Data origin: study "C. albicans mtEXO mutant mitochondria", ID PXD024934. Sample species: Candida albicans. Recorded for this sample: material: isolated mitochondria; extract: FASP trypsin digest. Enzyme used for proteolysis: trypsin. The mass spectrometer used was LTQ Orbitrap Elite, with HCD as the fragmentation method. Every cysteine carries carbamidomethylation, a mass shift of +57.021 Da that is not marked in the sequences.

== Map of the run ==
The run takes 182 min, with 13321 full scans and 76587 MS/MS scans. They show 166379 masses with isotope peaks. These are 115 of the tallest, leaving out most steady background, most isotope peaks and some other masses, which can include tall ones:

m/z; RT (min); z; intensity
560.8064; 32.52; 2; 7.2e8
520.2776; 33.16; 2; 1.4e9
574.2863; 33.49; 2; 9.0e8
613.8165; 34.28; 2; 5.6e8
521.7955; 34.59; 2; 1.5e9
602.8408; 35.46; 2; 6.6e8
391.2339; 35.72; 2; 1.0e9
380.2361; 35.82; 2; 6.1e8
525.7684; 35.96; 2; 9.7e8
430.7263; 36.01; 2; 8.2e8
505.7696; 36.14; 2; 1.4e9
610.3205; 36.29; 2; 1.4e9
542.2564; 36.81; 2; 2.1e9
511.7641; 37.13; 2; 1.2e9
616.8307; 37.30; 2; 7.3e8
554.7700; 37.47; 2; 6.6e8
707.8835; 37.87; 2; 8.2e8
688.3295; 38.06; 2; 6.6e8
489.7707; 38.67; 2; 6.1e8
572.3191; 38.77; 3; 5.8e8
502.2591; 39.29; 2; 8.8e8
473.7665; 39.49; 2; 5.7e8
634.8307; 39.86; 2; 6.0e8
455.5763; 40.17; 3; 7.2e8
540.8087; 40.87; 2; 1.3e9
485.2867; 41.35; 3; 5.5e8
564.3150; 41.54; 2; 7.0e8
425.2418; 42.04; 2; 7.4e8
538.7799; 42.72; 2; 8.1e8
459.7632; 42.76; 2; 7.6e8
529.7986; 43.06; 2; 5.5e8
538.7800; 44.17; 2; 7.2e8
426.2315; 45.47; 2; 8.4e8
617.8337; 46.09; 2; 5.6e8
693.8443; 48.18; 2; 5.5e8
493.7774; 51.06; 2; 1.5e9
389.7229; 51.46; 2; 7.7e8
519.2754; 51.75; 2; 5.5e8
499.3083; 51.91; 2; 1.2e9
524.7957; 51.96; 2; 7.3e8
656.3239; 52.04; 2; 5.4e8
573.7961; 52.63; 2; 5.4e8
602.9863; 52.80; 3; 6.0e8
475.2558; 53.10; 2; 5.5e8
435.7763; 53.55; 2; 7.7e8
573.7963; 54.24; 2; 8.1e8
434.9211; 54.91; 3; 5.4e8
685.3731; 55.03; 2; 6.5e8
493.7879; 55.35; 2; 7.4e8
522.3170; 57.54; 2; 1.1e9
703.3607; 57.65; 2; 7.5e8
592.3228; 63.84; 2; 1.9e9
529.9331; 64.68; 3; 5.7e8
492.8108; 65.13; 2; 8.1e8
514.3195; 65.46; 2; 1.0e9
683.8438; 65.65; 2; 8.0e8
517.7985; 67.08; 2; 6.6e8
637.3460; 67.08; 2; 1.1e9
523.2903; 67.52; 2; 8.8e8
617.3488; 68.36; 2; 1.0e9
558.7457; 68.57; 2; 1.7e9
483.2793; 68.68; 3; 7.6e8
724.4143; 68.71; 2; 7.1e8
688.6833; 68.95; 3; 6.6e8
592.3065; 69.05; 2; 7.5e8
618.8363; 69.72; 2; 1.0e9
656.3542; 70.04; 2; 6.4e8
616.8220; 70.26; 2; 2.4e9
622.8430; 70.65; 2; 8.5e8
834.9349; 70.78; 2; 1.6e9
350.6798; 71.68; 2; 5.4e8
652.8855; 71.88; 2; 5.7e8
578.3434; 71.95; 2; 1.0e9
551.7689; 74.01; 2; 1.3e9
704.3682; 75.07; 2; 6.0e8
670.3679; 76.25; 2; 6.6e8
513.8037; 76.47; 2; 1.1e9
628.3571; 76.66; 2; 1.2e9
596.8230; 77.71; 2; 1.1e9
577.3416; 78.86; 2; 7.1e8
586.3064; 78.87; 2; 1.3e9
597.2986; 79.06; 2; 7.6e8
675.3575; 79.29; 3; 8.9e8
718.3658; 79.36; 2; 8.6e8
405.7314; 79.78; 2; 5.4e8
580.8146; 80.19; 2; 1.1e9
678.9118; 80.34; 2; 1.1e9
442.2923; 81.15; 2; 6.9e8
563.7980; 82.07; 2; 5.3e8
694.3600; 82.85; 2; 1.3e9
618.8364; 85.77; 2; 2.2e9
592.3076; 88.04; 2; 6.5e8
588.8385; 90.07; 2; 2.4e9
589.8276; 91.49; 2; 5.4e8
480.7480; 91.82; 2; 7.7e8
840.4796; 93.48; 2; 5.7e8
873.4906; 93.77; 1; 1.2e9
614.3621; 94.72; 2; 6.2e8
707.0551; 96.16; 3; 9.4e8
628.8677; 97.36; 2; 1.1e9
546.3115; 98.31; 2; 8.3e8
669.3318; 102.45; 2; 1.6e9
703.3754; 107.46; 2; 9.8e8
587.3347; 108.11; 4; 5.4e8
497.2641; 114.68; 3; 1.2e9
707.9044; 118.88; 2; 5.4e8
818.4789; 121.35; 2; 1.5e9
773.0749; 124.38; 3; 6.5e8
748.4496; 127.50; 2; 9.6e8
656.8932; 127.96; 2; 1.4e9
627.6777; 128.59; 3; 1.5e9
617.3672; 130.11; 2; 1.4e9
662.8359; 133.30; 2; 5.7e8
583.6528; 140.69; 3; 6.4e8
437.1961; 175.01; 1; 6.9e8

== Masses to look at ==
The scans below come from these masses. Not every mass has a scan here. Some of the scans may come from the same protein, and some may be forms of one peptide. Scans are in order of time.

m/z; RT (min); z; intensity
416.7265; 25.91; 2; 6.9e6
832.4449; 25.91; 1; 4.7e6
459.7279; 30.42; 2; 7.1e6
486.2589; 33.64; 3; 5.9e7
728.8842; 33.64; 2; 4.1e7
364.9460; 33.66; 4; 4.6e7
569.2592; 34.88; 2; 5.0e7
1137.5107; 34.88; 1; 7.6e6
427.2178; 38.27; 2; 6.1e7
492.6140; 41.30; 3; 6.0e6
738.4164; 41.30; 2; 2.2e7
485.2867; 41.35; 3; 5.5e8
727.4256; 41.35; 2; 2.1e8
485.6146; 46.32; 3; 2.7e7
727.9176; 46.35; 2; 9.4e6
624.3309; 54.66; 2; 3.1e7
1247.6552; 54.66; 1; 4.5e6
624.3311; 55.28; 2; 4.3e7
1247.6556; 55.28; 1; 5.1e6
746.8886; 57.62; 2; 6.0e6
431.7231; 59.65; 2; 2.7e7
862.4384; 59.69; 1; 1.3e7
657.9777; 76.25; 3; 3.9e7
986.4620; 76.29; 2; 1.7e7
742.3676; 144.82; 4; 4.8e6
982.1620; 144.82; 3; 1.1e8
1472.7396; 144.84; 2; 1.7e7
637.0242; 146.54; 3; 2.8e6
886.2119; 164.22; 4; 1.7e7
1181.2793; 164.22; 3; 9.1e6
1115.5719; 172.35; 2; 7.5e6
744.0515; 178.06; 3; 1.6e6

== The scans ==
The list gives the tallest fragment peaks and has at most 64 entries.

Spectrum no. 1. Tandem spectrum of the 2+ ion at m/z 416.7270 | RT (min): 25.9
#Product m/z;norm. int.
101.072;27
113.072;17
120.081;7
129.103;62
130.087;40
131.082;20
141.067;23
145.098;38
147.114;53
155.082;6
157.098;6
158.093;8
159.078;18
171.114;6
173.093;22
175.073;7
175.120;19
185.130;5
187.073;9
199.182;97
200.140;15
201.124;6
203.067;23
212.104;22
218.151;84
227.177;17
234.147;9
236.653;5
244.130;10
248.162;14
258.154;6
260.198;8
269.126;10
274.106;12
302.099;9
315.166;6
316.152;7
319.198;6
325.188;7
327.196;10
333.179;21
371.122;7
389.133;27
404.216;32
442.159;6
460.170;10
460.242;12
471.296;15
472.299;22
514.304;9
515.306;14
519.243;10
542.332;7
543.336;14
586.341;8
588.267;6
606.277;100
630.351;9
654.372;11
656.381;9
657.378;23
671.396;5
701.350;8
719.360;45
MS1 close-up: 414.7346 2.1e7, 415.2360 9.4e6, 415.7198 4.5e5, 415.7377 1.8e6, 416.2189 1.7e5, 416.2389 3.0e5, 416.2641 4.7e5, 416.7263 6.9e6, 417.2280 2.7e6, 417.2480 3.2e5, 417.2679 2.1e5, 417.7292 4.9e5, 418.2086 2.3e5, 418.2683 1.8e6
Peaks accounted for:
* 129.103 = y1-H2O+
* 130.087 = y1-NH3+
* 147.114 = y1+
* 159.078 = DA-CO internal
* 175.073 = SD-CO internal
* 187.073 = DA internal
* 199.182 = a2+
* 200.140 = y2-H2O+
* 201.124 = y2-NH3+
* 203.067 = SD internal
* 218.151 = y2+
* 227.177 = b2+
* 274.106 = SDA internal
* 302.099 = DAD internal
* 315.166 = y3-H2O+
* 316.152 = y3-NH3+
* 333.179 = y3+
* 389.133 = SDAD internal
* 404.216 = y4+
* 519.243 = y5+
* 588.267 = y6-H2O+
* 606.277 = y6+
* 701.350 = y7-H2O+
* 719.360 = y7+
Proposed sequence: ILSDADAK
Confidence in the match: 99%
From: Multifunctional fusion protein (FOB64_004103, A0A8H6F1Q3)

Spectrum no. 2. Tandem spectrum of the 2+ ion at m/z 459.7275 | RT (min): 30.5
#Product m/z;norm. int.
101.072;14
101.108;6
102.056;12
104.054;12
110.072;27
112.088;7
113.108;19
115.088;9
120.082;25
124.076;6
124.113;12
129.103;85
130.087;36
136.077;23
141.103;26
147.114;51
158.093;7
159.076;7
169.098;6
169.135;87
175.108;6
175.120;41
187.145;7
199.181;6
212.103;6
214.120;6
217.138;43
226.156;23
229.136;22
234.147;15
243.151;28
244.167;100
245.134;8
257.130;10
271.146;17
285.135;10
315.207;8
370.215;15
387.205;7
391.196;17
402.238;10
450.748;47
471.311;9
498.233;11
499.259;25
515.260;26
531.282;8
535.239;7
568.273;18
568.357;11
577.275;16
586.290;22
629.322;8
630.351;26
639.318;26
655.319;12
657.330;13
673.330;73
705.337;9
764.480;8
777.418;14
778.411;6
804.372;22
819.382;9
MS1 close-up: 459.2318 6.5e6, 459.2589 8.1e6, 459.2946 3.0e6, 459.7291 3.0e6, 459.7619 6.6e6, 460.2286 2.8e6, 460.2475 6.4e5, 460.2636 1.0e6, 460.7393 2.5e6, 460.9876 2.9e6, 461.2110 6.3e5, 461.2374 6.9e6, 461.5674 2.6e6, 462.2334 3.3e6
Peaks accounted for:
* 101.072 = imm(Q)
* 112.088 = imm(R-NH3)
* 158.093 = y1-NH3+
* 175.120 = y1+
* 214.120 = b2+
* 391.196 = y3+
* 577.275 = y4+
* 705.337 = y5+
* 819.382 = y6+
Proposed sequence: VNQWTDR
Confidence in the match: 90%
From: Multifunctional fusion protein (FOB64_004103, A0A8H6F1Q3)

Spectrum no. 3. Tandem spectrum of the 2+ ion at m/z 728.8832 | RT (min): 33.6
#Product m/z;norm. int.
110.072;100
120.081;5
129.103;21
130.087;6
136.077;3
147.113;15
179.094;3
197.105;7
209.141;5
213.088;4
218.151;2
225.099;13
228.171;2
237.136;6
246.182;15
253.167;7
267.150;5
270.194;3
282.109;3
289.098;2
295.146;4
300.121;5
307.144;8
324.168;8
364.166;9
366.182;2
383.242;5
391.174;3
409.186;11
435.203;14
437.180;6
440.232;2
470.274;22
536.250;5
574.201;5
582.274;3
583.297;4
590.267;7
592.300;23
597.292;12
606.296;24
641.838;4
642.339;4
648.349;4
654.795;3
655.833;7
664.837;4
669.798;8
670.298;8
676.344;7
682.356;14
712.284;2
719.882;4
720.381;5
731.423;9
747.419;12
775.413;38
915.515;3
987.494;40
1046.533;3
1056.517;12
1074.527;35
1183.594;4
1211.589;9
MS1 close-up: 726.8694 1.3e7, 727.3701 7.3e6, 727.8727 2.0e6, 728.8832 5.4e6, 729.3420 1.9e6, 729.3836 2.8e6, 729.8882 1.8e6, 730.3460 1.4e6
Peaks accounted for:
* 110.072 = imm(H)
* 129.103 = y1-H2O+
* 130.087 = y1-NH3+
* 136.077 = imm(Y)
* 147.113 = y1+
* 197.105 = SH-CO internal
* 209.141 = HV-CO internal
* 213.088 = PD internal
* 225.099 = SH internal
* 228.171 = y2-H2O+
* 237.136 = HV internal
* 246.182 = y2+
* 253.167 = b2-NH3+
* 270.194 = b2+
* 282.109 = PDS-H2O internal
* 300.121 = PDS internal
* 324.168 = SHV internal
* 383.242 = y3+
* 437.180 = PDSH internal
* 470.274 = y4+
* 536.250 = PDSHV internal
* 597.292 = b10-H2O++
* 606.296 = b10++
* 648.349 = a5+
* 655.833 = b11++
* 676.344 = b5+
* 682.356 = y6+
* 719.882 = p-H2O++
* 720.381 = p-H2O++ iso1
* 747.419 = a6+
* 775.413 = b6+
* 987.494 = b8+
* 1046.533 = a9+
* 1056.517 = b9-H2O+
* 1074.527 = b9+
* 1183.594 = a10+
* 1211.589 = b10+
Proposed sequence: LRENYVPDSHVK
Confidence in the match: 99%
From: Multifunctional fusion protein (FOB64_004103, A0A8H6F1Q3)

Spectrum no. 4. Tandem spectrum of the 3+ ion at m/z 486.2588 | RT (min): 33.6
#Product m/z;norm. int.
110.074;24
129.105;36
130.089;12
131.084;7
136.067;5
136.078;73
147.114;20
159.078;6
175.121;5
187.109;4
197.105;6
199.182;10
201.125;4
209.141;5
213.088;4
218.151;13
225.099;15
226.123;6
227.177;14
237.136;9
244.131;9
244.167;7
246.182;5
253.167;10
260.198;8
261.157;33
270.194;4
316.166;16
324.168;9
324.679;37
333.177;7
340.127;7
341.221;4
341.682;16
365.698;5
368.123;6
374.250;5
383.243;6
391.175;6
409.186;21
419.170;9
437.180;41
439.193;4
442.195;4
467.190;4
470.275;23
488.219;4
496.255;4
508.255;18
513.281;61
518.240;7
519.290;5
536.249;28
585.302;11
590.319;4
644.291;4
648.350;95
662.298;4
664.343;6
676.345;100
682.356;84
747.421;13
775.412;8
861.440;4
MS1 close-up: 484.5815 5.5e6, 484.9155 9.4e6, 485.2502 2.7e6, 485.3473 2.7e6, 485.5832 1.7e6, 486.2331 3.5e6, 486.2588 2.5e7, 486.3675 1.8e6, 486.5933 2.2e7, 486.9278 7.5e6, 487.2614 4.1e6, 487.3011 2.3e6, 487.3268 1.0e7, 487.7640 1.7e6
The same neutral mass as scan 3, in a different charge state and at about the same time. Recurring here: scan 3's b2+, b5+, b6+, y1+, y2+, y3+, y4+ and y6+.
Peaks accounted for:
* 110.074 = imm(H)
* 130.089 = y1-NH3+
* 136.078 = imm(Y)
* 147.114 = y1+
* 197.105 = SH-CO internal
* 209.141 = HV-CO internal
* 213.088 = PD internal
* 225.099 = SH internal
* 237.136 = HV internal
* 246.182 = y2+
* 253.167 = b2-NH3+
* 270.194 = b2+
* 324.168 = SHV internal
* 340.127 = DSH internal
* 341.682 = y6++
* 383.243 = y3+
* 437.180 = PDSH internal
* 439.193 = DSHV internal
* 470.275 = y4+
* 496.255 = b4-NH3+
* 513.281 = b4+
* 536.249 = PDSHV internal
* 585.302 = y5+
* 648.350 = a5+
* 664.343 = y6-H2O+
* 676.345 = b5+
* 682.356 = y6+
* 747.421 = a6+
* 775.412 = b6+
Proposed sequence: LRENYVPDSHVK
Confidence in the match: 99%
From: Multifunctional fusion protein (FOB64_004103, A0A8H6F1Q3)

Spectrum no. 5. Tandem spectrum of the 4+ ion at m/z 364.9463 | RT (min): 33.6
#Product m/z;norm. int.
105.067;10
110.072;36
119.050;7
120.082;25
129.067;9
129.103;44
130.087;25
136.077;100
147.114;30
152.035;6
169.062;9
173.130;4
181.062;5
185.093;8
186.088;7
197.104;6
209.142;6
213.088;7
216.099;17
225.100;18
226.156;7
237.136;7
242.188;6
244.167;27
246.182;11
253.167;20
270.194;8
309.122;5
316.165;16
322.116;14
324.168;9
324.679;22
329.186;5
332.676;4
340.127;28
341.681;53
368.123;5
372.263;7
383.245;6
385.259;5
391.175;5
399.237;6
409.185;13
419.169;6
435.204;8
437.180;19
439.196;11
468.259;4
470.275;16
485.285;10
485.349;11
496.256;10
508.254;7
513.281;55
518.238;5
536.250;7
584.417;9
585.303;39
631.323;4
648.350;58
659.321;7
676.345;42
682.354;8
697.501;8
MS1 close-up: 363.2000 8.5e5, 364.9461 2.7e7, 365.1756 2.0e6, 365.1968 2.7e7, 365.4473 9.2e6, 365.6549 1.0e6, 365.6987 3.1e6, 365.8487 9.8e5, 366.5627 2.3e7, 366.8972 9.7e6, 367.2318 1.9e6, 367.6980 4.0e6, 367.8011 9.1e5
Same neutral mass as scan 4, at another charge and at about the same time. Shared peaks include scan 4's b5+, y1+, y2+, y3+, y4+, y5+, y6+ and y6++.
Peaks accounted for:
* 110.072 = imm(H)
* 129.103 = y1-H2O+
* 130.087 = y1-NH3+
* 136.077 = imm(Y)
* 147.114 = y1+
* 185.093 = PD-CO internal
* 197.104 = SH-CO internal
* 209.142 = HV-CO internal
* 213.088 = PD internal
* 225.100 = SH internal
* 237.136 = HV internal
* 246.182 = y2+
* 253.167 = b2-NH3+
* 270.194 = b2+
* 322.116 = DSH-H2O internal
* 324.168 = SHV internal
* 332.676 = y6-H2O++
* 340.127 = DSH internal
* 341.681 = y6++
* 383.245 = y3+
* 399.237 = b3+
* 437.180 = PDSH internal
* 439.196 = DSHV internal
* 470.275 = y4+
* 485.285 = a4+
* 496.256 = b4-NH3+
* 513.281 = b4+
* 536.250 = PDSHV internal
* 585.303 = y5+
* 648.350 = a5+
* 659.321 = b5-NH3+
* 676.345 = b5+
* 682.354 = y6+
Proposed sequence: LRENYVPDSHVK
Confidence in the match: 99%
From: Multifunctional fusion protein (FOB64_004103, A0A8H6F1Q3)

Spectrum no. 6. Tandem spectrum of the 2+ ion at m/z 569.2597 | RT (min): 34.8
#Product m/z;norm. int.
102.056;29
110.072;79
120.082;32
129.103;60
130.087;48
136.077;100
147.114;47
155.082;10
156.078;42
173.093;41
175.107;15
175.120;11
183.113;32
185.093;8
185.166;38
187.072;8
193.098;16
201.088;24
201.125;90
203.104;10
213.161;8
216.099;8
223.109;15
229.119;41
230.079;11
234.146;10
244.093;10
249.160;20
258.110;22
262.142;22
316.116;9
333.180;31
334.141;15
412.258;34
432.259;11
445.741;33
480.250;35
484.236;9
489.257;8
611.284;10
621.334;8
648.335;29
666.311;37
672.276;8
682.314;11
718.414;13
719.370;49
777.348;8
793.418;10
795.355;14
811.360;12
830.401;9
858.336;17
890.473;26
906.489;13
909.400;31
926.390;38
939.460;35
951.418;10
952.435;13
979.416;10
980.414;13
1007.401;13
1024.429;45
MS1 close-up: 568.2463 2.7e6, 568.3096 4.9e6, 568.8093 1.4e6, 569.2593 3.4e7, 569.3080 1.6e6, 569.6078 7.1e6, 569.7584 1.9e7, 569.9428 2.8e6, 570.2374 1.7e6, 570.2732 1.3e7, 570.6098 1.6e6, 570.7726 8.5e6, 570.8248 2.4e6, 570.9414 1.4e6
Peaks accounted for:
* 102.056 = imm(E)
* 120.082 = imm(F)
* 129.103 = y1-H2O+
* 130.087 = y1-NH3+
* 147.114 = y1+
* 201.125 = a2+
* 229.119 = b2+
* 262.142 = y2+
* 316.116 = EGE internal
* 333.180 = y3+
* 334.141 = GEF internal
* 480.250 = y4+
* 666.311 = y6+
* 777.348 = y7-H2O+
* 795.355 = y7+
* 909.400 = y8+
* 1007.401 = y9-NH3+
* 1024.429 = y9+
Proposed sequence: IDNEGEFADK
Confidence in the match: 99%
From: Mam33p (MAM33, A0A1D8PRG4)

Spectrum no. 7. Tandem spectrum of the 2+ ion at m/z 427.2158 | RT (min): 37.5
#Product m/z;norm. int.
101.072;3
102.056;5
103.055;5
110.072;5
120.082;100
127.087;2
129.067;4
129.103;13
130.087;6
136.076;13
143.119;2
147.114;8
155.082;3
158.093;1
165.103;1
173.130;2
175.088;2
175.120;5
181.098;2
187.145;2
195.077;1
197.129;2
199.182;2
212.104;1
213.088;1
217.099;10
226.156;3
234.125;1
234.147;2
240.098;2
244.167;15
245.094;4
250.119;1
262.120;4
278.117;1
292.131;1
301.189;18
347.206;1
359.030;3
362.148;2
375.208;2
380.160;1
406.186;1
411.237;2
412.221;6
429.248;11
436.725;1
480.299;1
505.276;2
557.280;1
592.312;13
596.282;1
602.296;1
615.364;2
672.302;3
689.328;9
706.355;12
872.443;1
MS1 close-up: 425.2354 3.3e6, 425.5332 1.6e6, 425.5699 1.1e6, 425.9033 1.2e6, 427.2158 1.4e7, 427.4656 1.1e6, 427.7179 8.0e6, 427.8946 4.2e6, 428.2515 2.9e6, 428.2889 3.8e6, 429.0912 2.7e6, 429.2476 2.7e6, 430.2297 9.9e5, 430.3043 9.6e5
Peaks accounted for:
* 101.072 = imm(Q)
* 120.082 = imm(F)
* 127.087 = GP-CO internal
* 129.103 = y1-H2O+
* 130.087 = y1-NH3+
* 136.076 = imm(Y)
* 147.114 = y1+
* 155.082 = GP internal
* 226.156 = y2-H2O+
* 234.125 = a2+
* 244.167 = y2+
* 245.094 = b2-NH3+
* 250.119 = NY-CO internal
* 262.120 = b2+
* 278.117 = NY internal
* 292.131 = YQ internal
* 301.189 = y3+
* 411.237 = y4-H2O+
* 412.221 = y4-NH3+
* 429.248 = y4+
* 592.312 = y5+
* 689.328 = y6-NH3+
* 706.355 = y6+
Proposed sequence: FNYQGPK
Confidence in the match: 99%
From: Mam33p (MAM33, A0A1D8PRG4)

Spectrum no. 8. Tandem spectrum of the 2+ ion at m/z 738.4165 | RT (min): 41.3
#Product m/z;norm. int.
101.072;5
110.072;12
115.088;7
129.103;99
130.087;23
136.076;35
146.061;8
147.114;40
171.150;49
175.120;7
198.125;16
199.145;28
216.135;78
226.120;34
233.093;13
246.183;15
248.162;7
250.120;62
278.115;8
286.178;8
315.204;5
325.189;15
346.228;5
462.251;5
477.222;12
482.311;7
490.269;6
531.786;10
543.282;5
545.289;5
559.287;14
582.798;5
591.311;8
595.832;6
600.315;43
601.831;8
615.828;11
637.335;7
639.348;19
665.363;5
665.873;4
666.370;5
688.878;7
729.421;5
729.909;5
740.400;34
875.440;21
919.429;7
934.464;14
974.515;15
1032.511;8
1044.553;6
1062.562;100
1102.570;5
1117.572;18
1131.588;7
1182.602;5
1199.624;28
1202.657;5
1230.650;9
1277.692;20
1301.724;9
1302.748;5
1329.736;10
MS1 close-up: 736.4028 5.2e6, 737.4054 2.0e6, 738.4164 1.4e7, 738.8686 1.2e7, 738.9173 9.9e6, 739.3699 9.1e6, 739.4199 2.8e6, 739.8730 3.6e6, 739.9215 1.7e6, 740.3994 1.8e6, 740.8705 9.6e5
Peaks accounted for:
* 129.103 = y1-H2O+
* 130.087 = y1-NH3+
* 147.114 = y1+
* 171.150 = a2+
* 199.145 = b2+
* 246.183 = y2+
* 286.178 = b3+
* 315.204 = VSK internal
* 531.786 = y10++
* 559.287 = b11++
* 595.832 = y11++
* 615.828 = b12++
* 639.348 = y12++
* 665.363 = b13++
* 688.878 = y13++
* 729.909 = p-NH3++
* 1044.553 = y10-H2O+
* 1062.562 = y10+
* 1117.572 = b11+
* 1202.657 = a12+
* 1230.650 = b12+
* 1277.692 = y12+
Proposed sequence: VVSKPGNANVELVK and a sodium ion in place of a proton (+21.982 Da), position not fixed by the fragments
Confidence in the match: 90%
From: Mam33p (MAM33, A0A1D8PRG4)

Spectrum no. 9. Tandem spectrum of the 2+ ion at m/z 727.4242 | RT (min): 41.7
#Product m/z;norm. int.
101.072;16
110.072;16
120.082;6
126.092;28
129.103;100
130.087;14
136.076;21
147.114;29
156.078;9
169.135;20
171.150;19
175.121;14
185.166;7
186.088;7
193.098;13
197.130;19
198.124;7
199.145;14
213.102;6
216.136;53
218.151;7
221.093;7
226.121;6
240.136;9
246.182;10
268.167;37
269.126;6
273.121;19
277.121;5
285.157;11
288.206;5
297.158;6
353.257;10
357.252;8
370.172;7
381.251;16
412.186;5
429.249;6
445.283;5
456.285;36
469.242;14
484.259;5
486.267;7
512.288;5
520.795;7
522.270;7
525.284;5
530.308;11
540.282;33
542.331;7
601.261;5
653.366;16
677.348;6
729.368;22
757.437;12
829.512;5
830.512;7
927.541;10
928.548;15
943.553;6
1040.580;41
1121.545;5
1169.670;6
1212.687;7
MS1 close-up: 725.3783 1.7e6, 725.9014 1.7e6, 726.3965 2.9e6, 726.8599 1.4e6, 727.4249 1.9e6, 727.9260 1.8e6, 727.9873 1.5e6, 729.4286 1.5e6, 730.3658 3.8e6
Relative to scan 8, the neutral mass is about 21.98 Da lighter. Recurring here: that scan's b2+, y1+ and y2+. Shifted by that mass, divided by the ion's charge: that scan's y10+ to 1040.580, y10++ to 520.795.
Peaks accounted for:
* 129.103 = y1-H2O+
* 130.087 = y1-NH3+
* 147.114 = y1+
* 171.150 = a2+
* 199.145 = b2+
* 246.182 = y2+
* 268.167 = b3-H2O+
* 520.795 = y10++
* 1040.580 = y10+
Proposed sequence: VVSKPGNANVELVK
Confidence in the match: 90%
From: Mam33p (MAM33, A0A1D8PRG4)

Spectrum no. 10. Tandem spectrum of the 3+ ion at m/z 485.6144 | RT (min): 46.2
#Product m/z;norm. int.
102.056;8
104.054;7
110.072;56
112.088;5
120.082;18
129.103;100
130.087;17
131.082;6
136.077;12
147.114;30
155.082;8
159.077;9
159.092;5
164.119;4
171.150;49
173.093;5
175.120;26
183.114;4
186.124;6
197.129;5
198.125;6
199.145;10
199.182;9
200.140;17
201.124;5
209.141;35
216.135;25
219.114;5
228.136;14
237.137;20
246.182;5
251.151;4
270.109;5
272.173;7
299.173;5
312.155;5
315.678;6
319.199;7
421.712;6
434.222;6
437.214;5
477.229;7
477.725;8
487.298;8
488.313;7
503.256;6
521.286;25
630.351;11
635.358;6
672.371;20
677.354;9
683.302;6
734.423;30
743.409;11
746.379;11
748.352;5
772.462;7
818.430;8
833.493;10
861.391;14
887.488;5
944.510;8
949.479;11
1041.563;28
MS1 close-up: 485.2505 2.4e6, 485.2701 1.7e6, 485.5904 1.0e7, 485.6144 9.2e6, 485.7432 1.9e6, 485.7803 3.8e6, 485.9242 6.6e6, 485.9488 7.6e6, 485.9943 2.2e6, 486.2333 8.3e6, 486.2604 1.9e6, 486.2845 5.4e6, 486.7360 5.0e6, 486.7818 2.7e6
Relative to scan 9, this peptide measures about 0.99 Da heavier. Shared peaks include scan 9's b2+, y1+ and y2+. Moved by the same mass, divided by the ion's charge: scan 9's y10+ to 1041.563, y10++ to 521.286.
Peaks accounted for:
* 102.056 = imm(E)
* 129.103 = y1-H2O+
* 130.087 = y1-NH3+
* 147.114 = y1+
* 171.150 = a2+
* 199.145 = b2+
* 246.182 = y2+
* 270.109 = PGN[Deamidated] internal
* 488.313 = y4+
* 521.286 = y10++
* 772.462 = y7+
* 887.488 = y8+
* 944.510 = y9+
* 1041.563 = y10+
Proposed sequence: VVSKPGN[Deamidated]ANVELVK
Confidence in the match: 90%
Lower-ranked matches: VVSKPGNAN[Deamidated]VELVK (5%)
These differ only in where the modification sits.
From: Mam33p (MAM33, A0A1D8PRG4)

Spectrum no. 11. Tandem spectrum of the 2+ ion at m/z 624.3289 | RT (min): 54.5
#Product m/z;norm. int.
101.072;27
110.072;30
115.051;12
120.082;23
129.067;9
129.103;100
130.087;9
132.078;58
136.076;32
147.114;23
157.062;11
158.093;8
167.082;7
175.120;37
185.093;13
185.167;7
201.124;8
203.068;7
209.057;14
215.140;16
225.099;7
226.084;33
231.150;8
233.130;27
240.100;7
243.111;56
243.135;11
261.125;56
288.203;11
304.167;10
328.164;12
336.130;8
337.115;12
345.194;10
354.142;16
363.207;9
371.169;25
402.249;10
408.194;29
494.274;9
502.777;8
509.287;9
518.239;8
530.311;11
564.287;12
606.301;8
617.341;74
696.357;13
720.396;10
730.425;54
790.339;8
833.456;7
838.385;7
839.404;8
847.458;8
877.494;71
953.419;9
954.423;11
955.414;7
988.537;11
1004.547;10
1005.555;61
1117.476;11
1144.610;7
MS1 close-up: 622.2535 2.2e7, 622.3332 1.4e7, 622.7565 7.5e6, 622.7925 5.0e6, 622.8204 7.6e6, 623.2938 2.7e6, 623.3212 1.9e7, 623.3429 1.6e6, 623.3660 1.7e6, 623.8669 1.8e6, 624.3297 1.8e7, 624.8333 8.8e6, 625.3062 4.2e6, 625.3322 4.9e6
Peaks accounted for:
* 101.072 = imm(Q)
* 120.082 = imm(F)
* 158.093 = y1-NH3+
* 175.120 = y1+
* 201.124 = IS internal
* 225.099 = b2-H2O+
* 226.084 = b2-NH3+
* 243.111 = b2+
* 288.203 = y2+
* 354.142 = b3-NH3+
* 371.169 = b3+
* 402.249 = y3+
* 494.274 = y8-H2O++
* 518.239 = b4+
* 530.311 = y4+
* 617.341 = y5+
* 730.425 = y6+
* 877.494 = y7+
* 988.537 = y8-NH3+
* 1005.555 = y8+
Proposed sequence: NQQFISQNLR
Confidence in the match: 99%
From: Multifunctional fusion protein (FOB64_004103, A0A8H6F1Q3)

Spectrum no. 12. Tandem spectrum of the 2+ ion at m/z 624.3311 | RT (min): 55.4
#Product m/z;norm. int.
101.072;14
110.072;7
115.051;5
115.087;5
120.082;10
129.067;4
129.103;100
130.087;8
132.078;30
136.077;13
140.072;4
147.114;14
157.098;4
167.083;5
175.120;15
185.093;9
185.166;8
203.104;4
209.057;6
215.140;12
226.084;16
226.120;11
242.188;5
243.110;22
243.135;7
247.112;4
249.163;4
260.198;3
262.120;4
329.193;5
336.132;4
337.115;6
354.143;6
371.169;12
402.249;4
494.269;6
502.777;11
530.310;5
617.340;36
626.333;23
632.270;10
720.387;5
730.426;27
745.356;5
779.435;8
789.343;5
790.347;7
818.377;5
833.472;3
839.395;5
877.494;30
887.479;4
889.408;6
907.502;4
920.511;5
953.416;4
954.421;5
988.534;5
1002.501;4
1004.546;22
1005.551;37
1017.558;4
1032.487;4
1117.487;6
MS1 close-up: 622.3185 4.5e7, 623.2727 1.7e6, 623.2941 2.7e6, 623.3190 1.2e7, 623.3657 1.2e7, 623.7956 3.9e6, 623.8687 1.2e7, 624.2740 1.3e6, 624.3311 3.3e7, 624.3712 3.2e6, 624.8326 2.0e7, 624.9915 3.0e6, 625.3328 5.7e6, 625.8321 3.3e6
The same precursor as scan 11. Recurring here: that scan's b3+, y1+, y3+, y4+, y5+, y6+, y7+ and y8+.
Peaks accounted for:
* 101.072 = imm(Q)
* 120.082 = imm(F)
* 175.120 = y1+
* 226.084 = b2-NH3+
* 243.110 = b2+
* 354.143 = b3-NH3+
* 371.169 = b3+
* 402.249 = y3+
* 530.310 = y4+
* 617.340 = y5+
* 730.426 = y6+
* 877.494 = y7+
* 988.534 = y8-NH3+
* 1005.551 = y8+
Proposed sequence: NQQFISQNLR
Confidence in the match: 99%
From: Multifunctional fusion protein (FOB64_004103, A0A8H6F1Q3)

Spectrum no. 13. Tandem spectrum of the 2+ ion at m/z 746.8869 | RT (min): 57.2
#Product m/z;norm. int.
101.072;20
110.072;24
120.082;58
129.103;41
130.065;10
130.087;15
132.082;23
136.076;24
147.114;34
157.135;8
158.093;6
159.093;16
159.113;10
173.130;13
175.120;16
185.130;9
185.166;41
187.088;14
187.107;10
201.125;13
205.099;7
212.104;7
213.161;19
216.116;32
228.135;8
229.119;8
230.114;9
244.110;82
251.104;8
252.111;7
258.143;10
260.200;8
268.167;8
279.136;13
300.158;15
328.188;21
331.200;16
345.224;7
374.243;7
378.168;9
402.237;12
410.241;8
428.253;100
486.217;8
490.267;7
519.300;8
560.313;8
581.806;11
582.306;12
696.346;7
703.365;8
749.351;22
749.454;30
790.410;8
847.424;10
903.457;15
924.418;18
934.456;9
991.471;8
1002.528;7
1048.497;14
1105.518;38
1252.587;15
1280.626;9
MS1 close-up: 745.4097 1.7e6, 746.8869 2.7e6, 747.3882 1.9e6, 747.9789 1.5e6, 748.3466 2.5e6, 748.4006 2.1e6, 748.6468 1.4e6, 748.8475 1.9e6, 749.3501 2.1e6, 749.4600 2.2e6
Peaks accounted for:
* 101.072 = imm(Q)
* 129.103 = y1-H2O+
* 130.087 = y1-NH3+
* 136.076 = imm(Y)
* 147.114 = y1+
* 185.166 = a2+
* 213.161 = b2+
* 258.143 = y2-NH3+
* 328.188 = b3+
* 374.243 = y3+
* 560.313 = y5+
* 903.457 = y8+
* 1002.528 = y9+
* 1280.626 = y11+
Proposed sequence: LVDYVNTQADVQK
Confidence in the match: 99%
From: Mam33p (MAM33, A0A1D8PRG4)

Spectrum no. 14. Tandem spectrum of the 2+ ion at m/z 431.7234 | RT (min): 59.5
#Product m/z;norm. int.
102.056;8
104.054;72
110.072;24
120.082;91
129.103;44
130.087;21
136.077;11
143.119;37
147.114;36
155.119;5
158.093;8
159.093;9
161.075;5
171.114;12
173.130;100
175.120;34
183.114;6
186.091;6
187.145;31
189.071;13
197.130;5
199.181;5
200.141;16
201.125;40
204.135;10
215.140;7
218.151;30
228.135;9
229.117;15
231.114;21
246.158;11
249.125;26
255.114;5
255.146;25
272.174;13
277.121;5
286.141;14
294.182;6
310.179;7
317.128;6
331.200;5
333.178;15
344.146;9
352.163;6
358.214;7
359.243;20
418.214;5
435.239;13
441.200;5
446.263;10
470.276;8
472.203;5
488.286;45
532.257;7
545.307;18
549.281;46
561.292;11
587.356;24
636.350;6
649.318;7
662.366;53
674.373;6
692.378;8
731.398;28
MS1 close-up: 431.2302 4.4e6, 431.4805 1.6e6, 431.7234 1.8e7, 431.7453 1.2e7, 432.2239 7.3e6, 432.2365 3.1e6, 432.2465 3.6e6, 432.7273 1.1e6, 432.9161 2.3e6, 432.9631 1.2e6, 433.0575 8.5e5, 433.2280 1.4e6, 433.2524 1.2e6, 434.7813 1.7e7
Peaks accounted for:
* 104.054 = imm(M)
* 129.103 = y1-H2O+
* 130.087 = y1-NH3+
* 147.114 = y1+
* 161.075 = a2+
* 189.071 = b2+
* 200.141 = y2-H2O+
* 201.125 = y2-NH3+
* 218.151 = y2+
* 286.141 = GLD internal
* 333.178 = y3+
* 344.146 = DID internal
* 446.263 = y4+
* 561.292 = y5+
* 674.373 = y6+
* 731.398 = y7+
Proposed sequence: MGLDIDAK
Confidence in the match: 99%
From: Multifunctional fusion protein (FOB64_004103, A0A8H6F1Q3)

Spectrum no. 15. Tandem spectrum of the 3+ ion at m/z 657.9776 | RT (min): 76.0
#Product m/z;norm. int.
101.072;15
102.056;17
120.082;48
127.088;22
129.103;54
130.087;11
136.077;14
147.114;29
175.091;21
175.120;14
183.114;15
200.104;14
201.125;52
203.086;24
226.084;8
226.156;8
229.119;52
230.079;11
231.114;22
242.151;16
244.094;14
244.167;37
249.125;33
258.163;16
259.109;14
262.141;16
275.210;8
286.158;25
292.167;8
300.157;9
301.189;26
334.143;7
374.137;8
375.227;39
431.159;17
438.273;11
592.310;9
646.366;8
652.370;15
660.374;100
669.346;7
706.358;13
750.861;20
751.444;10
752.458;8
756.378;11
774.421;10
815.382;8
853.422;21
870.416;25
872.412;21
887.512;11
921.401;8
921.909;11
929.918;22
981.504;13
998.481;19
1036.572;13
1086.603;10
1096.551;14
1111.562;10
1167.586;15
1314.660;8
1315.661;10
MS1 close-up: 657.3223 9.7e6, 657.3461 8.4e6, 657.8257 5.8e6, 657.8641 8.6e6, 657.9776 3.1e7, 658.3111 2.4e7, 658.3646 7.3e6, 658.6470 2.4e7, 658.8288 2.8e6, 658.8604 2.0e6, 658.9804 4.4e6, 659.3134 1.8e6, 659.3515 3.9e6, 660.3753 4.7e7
Relative to scan 6, this peptide measures about 834.41 Da heavier. The peaks in common include scan 6's b2+ and y1+. Moved by the same mass: that scan's y2+ to 1096.551 (y9+ here), y3+ to 1167.586 (y10+ here), y4+ to 1314.660 (y11+ here).
Peaks accounted for:
* 101.072 = imm(Q)
* 102.056 = imm(E)
* 120.082 = imm(F)
* 129.103 = y1-H2O+
* 130.087 = y1-NH3+
* 136.077 = imm(Y)
* 147.114 = y1+
* 201.125 = a2+
* 226.156 = y2-H2O+
* 229.119 = b2+
* 244.167 = y2+
* 301.189 = y3+
* 334.143 = GEF internal
* 592.310 = y5+
* 706.358 = y6+
* 750.861 = y13++
* 815.382 = y14++
* 853.422 = y7+
* 872.412 = y15++
* 921.401 = y16-NH3++
* 921.909 = y16-NH3++ iso1
* 929.918 = y16++
* 981.504 = y8+
* 1096.551 = y9+
* 1167.586 = y10+
* 1314.660 = y11+
* 1315.661 = y11+ iso1
Proposed sequence: IDNEGEFADKFNYQGPK
Confidence in the match: 99%
From: Mam33p (MAM33, A0A1D8PRG4)
Likely co-fragmented peptide: AMLQNSMSLYR, 2+, precursor 657.32. Ions: y1+ 175.120, b2+ 203.086, y5+ 669.346, y6+ 756.378, y7+ 870.416, y8+ 998.481, y9+ 1111.562

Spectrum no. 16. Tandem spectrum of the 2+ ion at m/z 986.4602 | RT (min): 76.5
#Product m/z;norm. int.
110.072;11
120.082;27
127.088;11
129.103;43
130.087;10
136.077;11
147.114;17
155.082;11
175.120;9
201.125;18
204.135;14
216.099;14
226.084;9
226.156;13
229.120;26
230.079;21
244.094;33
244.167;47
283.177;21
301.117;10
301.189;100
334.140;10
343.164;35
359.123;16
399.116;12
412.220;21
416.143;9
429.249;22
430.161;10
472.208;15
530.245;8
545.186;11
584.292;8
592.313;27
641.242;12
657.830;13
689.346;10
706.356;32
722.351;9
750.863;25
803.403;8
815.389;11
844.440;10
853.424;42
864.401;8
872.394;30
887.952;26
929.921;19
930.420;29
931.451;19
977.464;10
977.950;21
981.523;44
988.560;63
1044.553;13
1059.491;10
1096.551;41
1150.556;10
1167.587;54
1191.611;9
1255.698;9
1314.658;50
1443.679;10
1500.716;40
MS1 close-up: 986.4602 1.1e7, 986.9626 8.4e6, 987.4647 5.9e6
The same neutral mass as scan 15, in a different charge state and at about the same time. Recurring here: scan 15's y7+, y8+, y9+, y10+, y11+, y13++, y14++ and y16++.
Peaks accounted for:
* 120.082 = imm(F)
* 127.088 = GP-CO internal
* 129.103 = y1-H2O+
* 130.087 = y1-NH3+
* 136.077 = imm(Y)
* 147.114 = y1+
* 155.082 = GP internal
* 201.125 = a2+
* 216.099 = NE-CO internal
* 226.084 = NE-H2O internal
* 226.156 = y2-H2O+
* 229.120 = b2+
* 230.079 = DN internal
* 244.094 = NE internal
* 244.167 = y2+
* 283.177 = y3-H2O+
* 301.117 = NEG internal
* 301.189 = y3+
* 334.140 = GEF internal
* 343.164 = b3+
* 359.123 = DNE internal
* 412.220 = y4-NH3+
* 416.143 = DNEG internal
* 429.249 = y4+
* 430.161 = NEGE internal
* 472.208 = b4+
* 584.292 = y10++
* 592.313 = y5+
* 641.242 = b6-NH3+
* 657.830 = y11++
* 706.356 = y6+
* 722.351 = y12++
* 750.863 = y13++
* 815.389 = y14++
* 853.424 = y7+
* 929.921 = y16++
* 930.420 = y16++ iso1
* 977.464 = p-H2O++
* 977.950 = p-NH3++
* 981.523 = y8+
* 1096.551 = y9+
* 1150.556 = y10-NH3+
* 1167.587 = y10+
* 1314.658 = y11+
* 1500.716 = y13+
Proposed sequence: IDNEGEFADKFNYQGPK
Confidence in the match: 99%
From: Mam33p (MAM33, A0A1D8PRG4)

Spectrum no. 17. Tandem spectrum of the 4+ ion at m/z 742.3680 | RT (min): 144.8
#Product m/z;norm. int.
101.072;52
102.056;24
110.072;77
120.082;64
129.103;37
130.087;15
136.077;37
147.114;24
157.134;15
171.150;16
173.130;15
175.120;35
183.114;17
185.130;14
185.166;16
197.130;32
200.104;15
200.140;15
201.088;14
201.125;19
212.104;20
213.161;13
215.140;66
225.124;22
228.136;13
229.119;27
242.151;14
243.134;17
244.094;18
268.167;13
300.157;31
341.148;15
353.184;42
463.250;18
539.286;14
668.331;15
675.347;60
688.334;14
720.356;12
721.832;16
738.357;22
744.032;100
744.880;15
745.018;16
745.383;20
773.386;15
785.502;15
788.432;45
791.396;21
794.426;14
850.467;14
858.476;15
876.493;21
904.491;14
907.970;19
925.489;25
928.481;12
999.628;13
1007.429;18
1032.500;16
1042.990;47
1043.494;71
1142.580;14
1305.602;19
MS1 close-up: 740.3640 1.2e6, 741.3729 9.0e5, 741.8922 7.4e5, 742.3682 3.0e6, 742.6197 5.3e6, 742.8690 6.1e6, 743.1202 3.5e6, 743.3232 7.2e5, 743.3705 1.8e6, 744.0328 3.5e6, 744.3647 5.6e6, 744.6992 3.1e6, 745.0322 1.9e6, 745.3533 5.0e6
Peaks accounted for:
* 101.072 = imm(Q)
* 102.056 = a1+
* 110.072 = imm(H)
* 120.082 = imm(F)
* 129.103 = y1-H2O+
* 130.087 = y1-NH3+
* 147.114 = y1+
* 215.140 = a2+
* 225.124 = b2-H2O+
* 243.134 = b2+
* 341.148 = PNE internal
* 353.184 = b3-H2O+
* 539.286 = y5+
* 668.331 = y6+
* 688.334 = y18+++
* 720.356 = b6+
* 773.386 = b7-H2O+
* 791.396 = b7+
* 904.491 = b8+
* 928.481 = y8+
* 1142.580 = y10+
Proposed sequence: ELQVVEAIPNELDQSHVDFLETSGFK with a sodium ion in place of a proton (+21.982 Da); the site is not settled
Confidence in the match: 40%
From: Mam33p (MAM33, A0A1D8PRG4), if the peptide is right

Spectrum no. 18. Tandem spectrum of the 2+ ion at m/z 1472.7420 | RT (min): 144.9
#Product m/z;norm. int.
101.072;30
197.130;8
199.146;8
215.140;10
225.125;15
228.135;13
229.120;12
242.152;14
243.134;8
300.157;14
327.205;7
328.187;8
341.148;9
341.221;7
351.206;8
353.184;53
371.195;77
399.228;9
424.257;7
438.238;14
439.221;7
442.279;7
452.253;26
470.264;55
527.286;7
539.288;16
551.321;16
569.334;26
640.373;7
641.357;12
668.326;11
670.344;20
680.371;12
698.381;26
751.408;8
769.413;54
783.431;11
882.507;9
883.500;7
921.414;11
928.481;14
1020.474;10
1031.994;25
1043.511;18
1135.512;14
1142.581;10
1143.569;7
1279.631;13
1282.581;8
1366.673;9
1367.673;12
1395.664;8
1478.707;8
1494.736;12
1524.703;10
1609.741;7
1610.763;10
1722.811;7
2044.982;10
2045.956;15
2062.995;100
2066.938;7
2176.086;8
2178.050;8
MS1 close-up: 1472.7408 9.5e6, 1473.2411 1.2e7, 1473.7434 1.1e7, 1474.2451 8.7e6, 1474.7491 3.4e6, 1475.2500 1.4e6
Peaks accounted for:
* 101.072 = imm(Q)
* 199.146 = VV internal
* 215.140 = a2+
* 225.125 = b2-H2O+
* 228.135 = QV internal
* 229.120 = VE internal
* 242.152 = LQ internal
* 243.134 = b2+
* 300.157 = VEA internal
* 327.205 = QVV internal
* 328.187 = VVE internal
* 341.148 = PNE internal
* 341.221 = LQV internal
* 351.206 = y3+
* 353.184 = b3-H2O+
* 371.195 = b3+
* 399.228 = VVEA internal
* 438.238 = y4+
* 452.253 = b4-H2O+
* 470.264 = b4+
* 539.288 = y5+
* 551.321 = b5-H2O+
* 569.334 = b5+
* 668.326 = y6+
* 680.371 = b6-H2O+
* 698.381 = b6+
* 751.408 = b7-H2O+
* 769.413 = b7+
* 882.507 = b8+
* 928.481 = y8+
* 1031.994 = y18++
* 1043.511 = y9+
* 1142.581 = y10+
* 1279.631 = y11+
* 1366.673 = y12+
* 1367.673 = y12+ iso1
* 1494.736 = y13+
* 1609.741 = y14+
* 2044.982 = y18-H2O+
* 2045.956 = y18-NH3+
* 2062.995 = y18+
* 2176.086 = y19+
Proposed sequence: ELQVVEAIPNELDQSHVDFLETSGFK
Confidence in the match: 99%
From: Mam33p (MAM33, A0A1D8PRG4)

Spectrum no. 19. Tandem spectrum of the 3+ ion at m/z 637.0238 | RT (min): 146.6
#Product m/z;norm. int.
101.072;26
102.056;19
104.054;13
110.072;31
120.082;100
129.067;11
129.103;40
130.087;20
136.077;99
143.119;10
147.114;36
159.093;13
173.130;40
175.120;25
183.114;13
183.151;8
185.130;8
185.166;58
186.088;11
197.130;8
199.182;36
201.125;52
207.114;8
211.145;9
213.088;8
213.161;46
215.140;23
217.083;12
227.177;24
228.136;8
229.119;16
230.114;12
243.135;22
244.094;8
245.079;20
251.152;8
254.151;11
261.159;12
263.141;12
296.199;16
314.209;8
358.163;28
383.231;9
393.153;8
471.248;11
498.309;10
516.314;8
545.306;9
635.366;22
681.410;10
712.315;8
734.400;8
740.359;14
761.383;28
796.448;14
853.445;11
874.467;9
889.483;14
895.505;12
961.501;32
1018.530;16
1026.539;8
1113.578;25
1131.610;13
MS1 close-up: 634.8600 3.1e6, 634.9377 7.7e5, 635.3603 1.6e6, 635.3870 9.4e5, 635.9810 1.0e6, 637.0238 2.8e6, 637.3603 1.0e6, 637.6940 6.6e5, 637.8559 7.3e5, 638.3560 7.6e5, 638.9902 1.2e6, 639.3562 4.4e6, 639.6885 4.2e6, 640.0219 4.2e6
Peaks accounted for:
* 102.056 = imm(E)
* 104.054 = imm(M)
* 110.072 = imm(H)
* 129.103 = y1-H2O+
* 130.087 = y1-NH3+
* 147.114 = y1+
* 185.166 = a2+
* 213.161 = b2+
* 261.159 = y2+
* 358.163 = IDE internal
* 471.248 = IIDE internal
* 681.410 = y6+
* 895.505 = y8+
* 1026.539 = y9+
* 1113.578 = y10+
Proposed sequence: VLIIDEISMVDGHLLNK
Confidence in the match: 90%
From: Multifunctional fusion protein (FOB64_004103, A0A8H6F1Q3)
Likely co-fragmented peptide: LSISISEAEVAR, 2+, precursor 637.85. Ions: y1+ 175.120, b2+ 201.125, b3+ 314.209, y5+ 545.306, y7+ 761.383, y8+ 874.467, y9+ 961.501

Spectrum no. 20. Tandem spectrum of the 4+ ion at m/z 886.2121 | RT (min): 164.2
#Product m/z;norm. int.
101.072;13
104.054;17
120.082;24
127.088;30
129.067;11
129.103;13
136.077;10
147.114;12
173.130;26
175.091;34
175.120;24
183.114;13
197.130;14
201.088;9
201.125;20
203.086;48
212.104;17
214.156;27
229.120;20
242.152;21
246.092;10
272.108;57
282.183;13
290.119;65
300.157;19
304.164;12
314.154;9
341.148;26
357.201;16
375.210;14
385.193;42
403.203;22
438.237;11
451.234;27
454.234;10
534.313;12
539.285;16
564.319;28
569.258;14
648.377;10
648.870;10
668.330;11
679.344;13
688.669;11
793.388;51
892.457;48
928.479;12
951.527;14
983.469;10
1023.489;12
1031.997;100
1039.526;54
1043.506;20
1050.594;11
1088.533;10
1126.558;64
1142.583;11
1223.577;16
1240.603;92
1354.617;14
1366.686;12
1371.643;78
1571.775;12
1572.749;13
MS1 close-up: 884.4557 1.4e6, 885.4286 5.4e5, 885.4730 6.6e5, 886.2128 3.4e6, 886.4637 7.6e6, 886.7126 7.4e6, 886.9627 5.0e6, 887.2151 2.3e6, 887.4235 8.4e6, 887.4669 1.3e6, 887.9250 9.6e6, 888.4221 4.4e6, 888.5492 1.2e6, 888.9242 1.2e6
Relative to scan 18, the neutral mass is about 597.35 Da heavier. Shared peaks include scan 18's y4+, y5+, y6+, y8+, y9+, y10+, y12+ and y18++.
Peaks accounted for:
* 101.072 = a1+
* 120.082 = imm(F)
* 129.103 = y1-H2O+
* 147.114 = y1+
* 214.156 = a2+
* 242.152 = b2+
* 282.183 = AIP internal
* 300.157 = VEA internal
* 341.148 = PNE internal
* 438.237 = y4+
* 454.234 = IPNE internal
* 534.313 = b9++
* 539.285 = y5+
* 569.258 = PNELD internal
* 668.330 = y6+
* 928.479 = y8+
* 951.527 = b8-NH3+
* 983.469 = y17++
* 1023.489 = y18-NH3++
* 1031.997 = y18++
* 1043.506 = y9+
* 1050.594 = b9-NH3+
* 1088.533 = y19++
* 1142.583 = y10+
* 1366.686 = y12+
Proposed sequence: QILDKELQVVEAIPNELDQSHVDFLETSGFK
Confidence in the match: 90%
From: Mam33p (MAM33, A0A1D8PRG4)

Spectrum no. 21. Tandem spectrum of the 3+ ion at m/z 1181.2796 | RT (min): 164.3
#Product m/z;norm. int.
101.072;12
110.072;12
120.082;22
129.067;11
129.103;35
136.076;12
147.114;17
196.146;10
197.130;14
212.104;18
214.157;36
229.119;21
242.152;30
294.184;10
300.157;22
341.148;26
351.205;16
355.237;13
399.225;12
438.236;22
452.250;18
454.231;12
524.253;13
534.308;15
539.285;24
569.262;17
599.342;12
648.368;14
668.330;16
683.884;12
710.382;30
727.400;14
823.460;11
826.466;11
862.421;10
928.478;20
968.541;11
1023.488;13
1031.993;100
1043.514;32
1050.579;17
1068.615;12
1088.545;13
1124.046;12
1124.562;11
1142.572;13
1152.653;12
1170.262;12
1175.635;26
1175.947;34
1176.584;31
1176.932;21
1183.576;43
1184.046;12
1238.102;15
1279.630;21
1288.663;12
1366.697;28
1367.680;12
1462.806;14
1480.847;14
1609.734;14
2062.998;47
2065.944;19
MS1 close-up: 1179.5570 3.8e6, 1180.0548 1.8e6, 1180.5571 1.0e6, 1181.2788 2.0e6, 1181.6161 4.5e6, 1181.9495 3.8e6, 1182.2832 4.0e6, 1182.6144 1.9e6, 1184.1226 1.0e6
Same neutral mass as scan 20, at another charge and at about the same time. The peaks in common include scan 20's y4+, y5+, y6+, y8+, y9+, y10+, y18++ and y19++.
Peaks accounted for:
* 101.072 = a1+
* 110.072 = imm(H)
* 120.082 = imm(F)
* 129.103 = y1-H2O+
* 147.114 = y1+
* 212.104 = PN internal
* 214.157 = a2+
* 229.119 = LD internal
* 242.152 = b2+
* 294.184 = y2+
* 300.157 = VEA internal
* 341.148 = PNE internal
* 351.205 = y3+
* 355.237 = b3+
* 399.225 = VVEA internal
* 438.236 = y4+
* 452.250 = b4-H2O+
* 454.231 = IPNE internal
* 534.308 = b9++
* 539.285 = y5+
* 569.262 = PNELD internal
* 648.368 = b11++
* 668.330 = y6+
* 683.884 = b12++
* 710.382 = b6-NH3+
* 727.400 = b6+
* 823.460 = b7-NH3+
* 928.478 = y8+
* 968.541 = b8+
* 1023.488 = y18-NH3++
* 1031.993 = y18++
* 1043.514 = y9+
* 1050.579 = b9-NH3+
* 1088.545 = y19++
* 1124.046 = y20++
* 1124.562 = y10-H2O+
* 1142.572 = y10+
* 1238.102 = y22++
* 1279.630 = y11+
* 1462.806 = b13-NH3+
* 1609.734 = y14+
* 2062.998 = y18+
Proposed sequence: QILDKELQVVEAIPNELDQSHVDFLETSGFK
Confidence in the match: 99%
From: Mam33p (MAM33, A0A1D8PRG4)

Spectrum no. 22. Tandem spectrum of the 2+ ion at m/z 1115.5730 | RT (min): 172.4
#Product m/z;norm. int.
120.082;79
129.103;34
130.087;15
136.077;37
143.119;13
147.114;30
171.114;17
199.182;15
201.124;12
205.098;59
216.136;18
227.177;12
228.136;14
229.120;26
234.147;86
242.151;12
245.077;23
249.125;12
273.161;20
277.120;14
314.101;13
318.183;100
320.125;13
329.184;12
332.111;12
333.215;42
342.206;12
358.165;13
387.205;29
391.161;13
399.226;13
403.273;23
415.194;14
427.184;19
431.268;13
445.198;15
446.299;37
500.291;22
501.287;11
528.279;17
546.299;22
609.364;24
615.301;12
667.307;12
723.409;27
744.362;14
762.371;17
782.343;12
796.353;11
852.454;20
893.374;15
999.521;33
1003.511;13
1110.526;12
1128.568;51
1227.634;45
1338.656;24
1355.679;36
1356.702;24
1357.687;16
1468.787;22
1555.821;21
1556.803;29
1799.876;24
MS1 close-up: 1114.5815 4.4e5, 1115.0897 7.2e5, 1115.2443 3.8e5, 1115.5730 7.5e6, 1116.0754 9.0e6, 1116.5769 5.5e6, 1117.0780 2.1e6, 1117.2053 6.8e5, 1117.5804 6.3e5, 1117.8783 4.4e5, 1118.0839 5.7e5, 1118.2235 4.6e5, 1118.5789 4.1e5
Peaks accounted for:
* 120.082 = imm(F)
* 129.103 = y1-H2O+
* 130.087 = y1-NH3+
* 136.077 = imm(Y)
* 143.119 = GL-CO internal
* 147.114 = y1+
* 171.114 = GL internal
* 199.182 = LL-CO internal
* 201.124 = SL internal
* 205.098 = b2+
* 216.136 = y2-H2O+
* 227.177 = LL internal
* 228.136 = QV internal
* 229.120 = LD internal
* 234.147 = y2+
* 242.151 = LQ internal
* 245.077 = DE internal
* 249.125 = EF-CO internal
* 277.120 = EF internal
* 314.101 = DES-H2O internal
* 318.183 = b3+
* 329.184 = SLQ internal
* 332.111 = DES internal
* 333.215 = y3+
* 342.206 = LLD internal
* 358.165 = LDE internal
* 391.161 = FEN internal
* 399.226 = GLLD internal
* 403.273 = a4+
* 431.268 = b4+
* 445.198 = LDES internal
* 446.299 = y4+
* 546.299 = b5+
* 609.364 = y5+
* 723.409 = y6+
* 744.362 = b7-H2O+
* 762.371 = b7+
* 852.454 = y7+
* 999.521 = y8+
* 1003.511 = b9+
* 1128.568 = y9+
* 1227.634 = y10+
* 1338.656 = y11-NH3+
* 1468.787 = y12+
* 1555.821 = y13+
* 1799.876 = y15+
Proposed sequence: FGLLDESLQVEFENYLVSK
Confidence in the match: 99%
From: Mam33p (MAM33, A0A1D8PRG4)

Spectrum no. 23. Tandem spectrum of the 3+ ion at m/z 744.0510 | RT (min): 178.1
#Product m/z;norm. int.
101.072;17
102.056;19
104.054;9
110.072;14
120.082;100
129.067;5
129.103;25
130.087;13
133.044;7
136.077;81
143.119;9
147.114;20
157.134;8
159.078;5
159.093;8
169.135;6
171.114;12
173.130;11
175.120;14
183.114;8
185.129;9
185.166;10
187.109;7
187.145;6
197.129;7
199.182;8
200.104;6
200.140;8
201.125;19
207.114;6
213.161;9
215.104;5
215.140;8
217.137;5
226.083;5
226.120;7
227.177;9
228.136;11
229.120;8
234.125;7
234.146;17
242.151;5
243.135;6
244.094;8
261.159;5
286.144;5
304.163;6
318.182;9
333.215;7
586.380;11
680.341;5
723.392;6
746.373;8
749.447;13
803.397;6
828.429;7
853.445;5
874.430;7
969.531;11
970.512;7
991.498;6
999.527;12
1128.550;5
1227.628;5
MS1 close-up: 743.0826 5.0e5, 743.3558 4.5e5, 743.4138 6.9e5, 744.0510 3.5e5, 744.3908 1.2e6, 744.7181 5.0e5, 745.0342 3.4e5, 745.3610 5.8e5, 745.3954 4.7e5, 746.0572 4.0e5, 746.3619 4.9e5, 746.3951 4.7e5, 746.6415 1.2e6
Same neutral mass as scan 22, in a different charge state, but 6 min later. Recurring here: that scan's b3+, y1+, y2+, y3+, y8+, y9+ and y10+.
Peaks accounted for:
* 101.072 = imm(Q)
* 102.056 = imm(E)
* 120.082 = imm(F)
* 129.103 = y1-H2O+
* 130.087 = y1-NH3+
* 136.077 = imm(Y)
* 147.114 = y1+
* 215.140 = y4-NH3++
* 234.146 = y2+
* 318.182 = b3+
* 333.215 = y3+
* 999.527 = y8+
* 1128.550 = y9+
* 1227.628 = y10+
Proposed sequence: FGLLDESLQVEFENYLVSK
Confidence in the match: 90%
From: Mam33p (MAM33, A0A1D8PRG4)

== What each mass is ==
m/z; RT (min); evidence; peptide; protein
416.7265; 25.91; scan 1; ILSDADAK; Multifunctional fusion protein (A0A8H6F1Q3)
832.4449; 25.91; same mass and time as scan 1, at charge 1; ILSDADAK; Multifunctional fusion protein (A0A8H6F1Q3)
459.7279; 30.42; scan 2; VNQWTDR; Multifunctional fusion protein (A0A8H6F1Q3)
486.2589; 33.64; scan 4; LRENYVPDSHVK; Multifunctional fusion protein (A0A8H6F1Q3)
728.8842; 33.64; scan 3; LRENYVPDSHVK; Multifunctional fusion protein (A0A8H6F1Q3)
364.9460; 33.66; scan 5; LRENYVPDSHVK; Multifunctional fusion protein (A0A8H6F1Q3)
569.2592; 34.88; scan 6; IDNEGEFADK; MAM33
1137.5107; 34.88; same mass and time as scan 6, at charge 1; IDNEGEFADK; MAM33
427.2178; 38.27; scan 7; FNYQGPK; MAM33
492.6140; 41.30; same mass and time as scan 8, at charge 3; VVSKPGNANVELVK plus a sodium ion in place of a proton (+21.982 Da), site not determined; MAM33
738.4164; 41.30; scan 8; VVSKPGNANVELVK plus a sodium ion in place of a proton (+21.982 Da), site not determined; MAM33
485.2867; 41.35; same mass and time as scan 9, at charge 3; VVSKPGNANVELVK; MAM33
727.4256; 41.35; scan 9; VVSKPGNANVELVK; MAM33
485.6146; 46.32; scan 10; VVSKPGN[Deamidated]ANVELVK (site uncertain); MAM33
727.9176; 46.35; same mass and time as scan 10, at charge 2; VVSKPGN[Deamidated]ANVELVK (site uncertain); MAM33
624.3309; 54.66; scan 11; NQQFISQNLR; Multifunctional fusion protein (A0A8H6F1Q3)
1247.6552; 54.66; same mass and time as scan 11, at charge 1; NQQFISQNLR; Multifunctional fusion protein (A0A8H6F1Q3)
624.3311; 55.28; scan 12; NQQFISQNLR; Multifunctional fusion protein (A0A8H6F1Q3)
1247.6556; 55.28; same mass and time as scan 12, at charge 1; NQQFISQNLR; Multifunctional fusion protein (A0A8H6F1Q3)
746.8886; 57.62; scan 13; LVDYVNTQADVQK; MAM33
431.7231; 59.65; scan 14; MGLDIDAK; Multifunctional fusion protein (A0A8H6F1Q3)
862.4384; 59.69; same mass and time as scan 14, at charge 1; MGLDIDAK; Multifunctional fusion protein (A0A8H6F1Q3)
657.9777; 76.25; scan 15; IDNEGEFADKFNYQGPK; MAM33
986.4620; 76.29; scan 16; IDNEGEFADKFNYQGPK; MAM33
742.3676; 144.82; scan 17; ELQVVEAIPNELDQSHVDFLETSGFK plus a sodium ion in place of a proton (+21.982 Da), site not determined (only a guess); MAM33, if the peptide is right
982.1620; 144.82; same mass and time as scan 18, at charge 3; ELQVVEAIPNELDQSHVDFLETSGFK; MAM33
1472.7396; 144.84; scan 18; ELQVVEAIPNELDQSHVDFLETSGFK; MAM33
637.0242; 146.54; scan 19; VLIIDEISMVDGHLLNK; Multifunctional fusion protein (A0A8H6F1Q3)
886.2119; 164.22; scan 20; QILDKELQVVEAIPNELDQSHVDFLETSGFK; MAM33
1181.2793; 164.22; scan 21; QILDKELQVVEAIPNELDQSHVDFLETSGFK; MAM33
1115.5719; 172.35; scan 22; FGLLDESLQVEFENYLVSK; MAM33
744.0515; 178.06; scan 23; FGLLDESLQVEFENYLVSK; MAM33

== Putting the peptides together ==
- Scans 1, 2, 3, 4, 5, 11, 12, 14 and 19: 6 peptides of Multifunctional fusion protein (FOB64_004103, A0A8H6F1Q3). These scans cover residues 261-277, 634-643, 653-672 and 706-720 of its 733 residues.
- Scans 6, 7, 8, 9, 10, 13, 15, 16, 18, 20, 21, 22 and 23: 8 peptides of Mam33p (MAM33, A0A1D8PRG4). These scans cover residues 61-105, 178-190 and 195-230 of its 264 residues. Scan 17 may belong here too.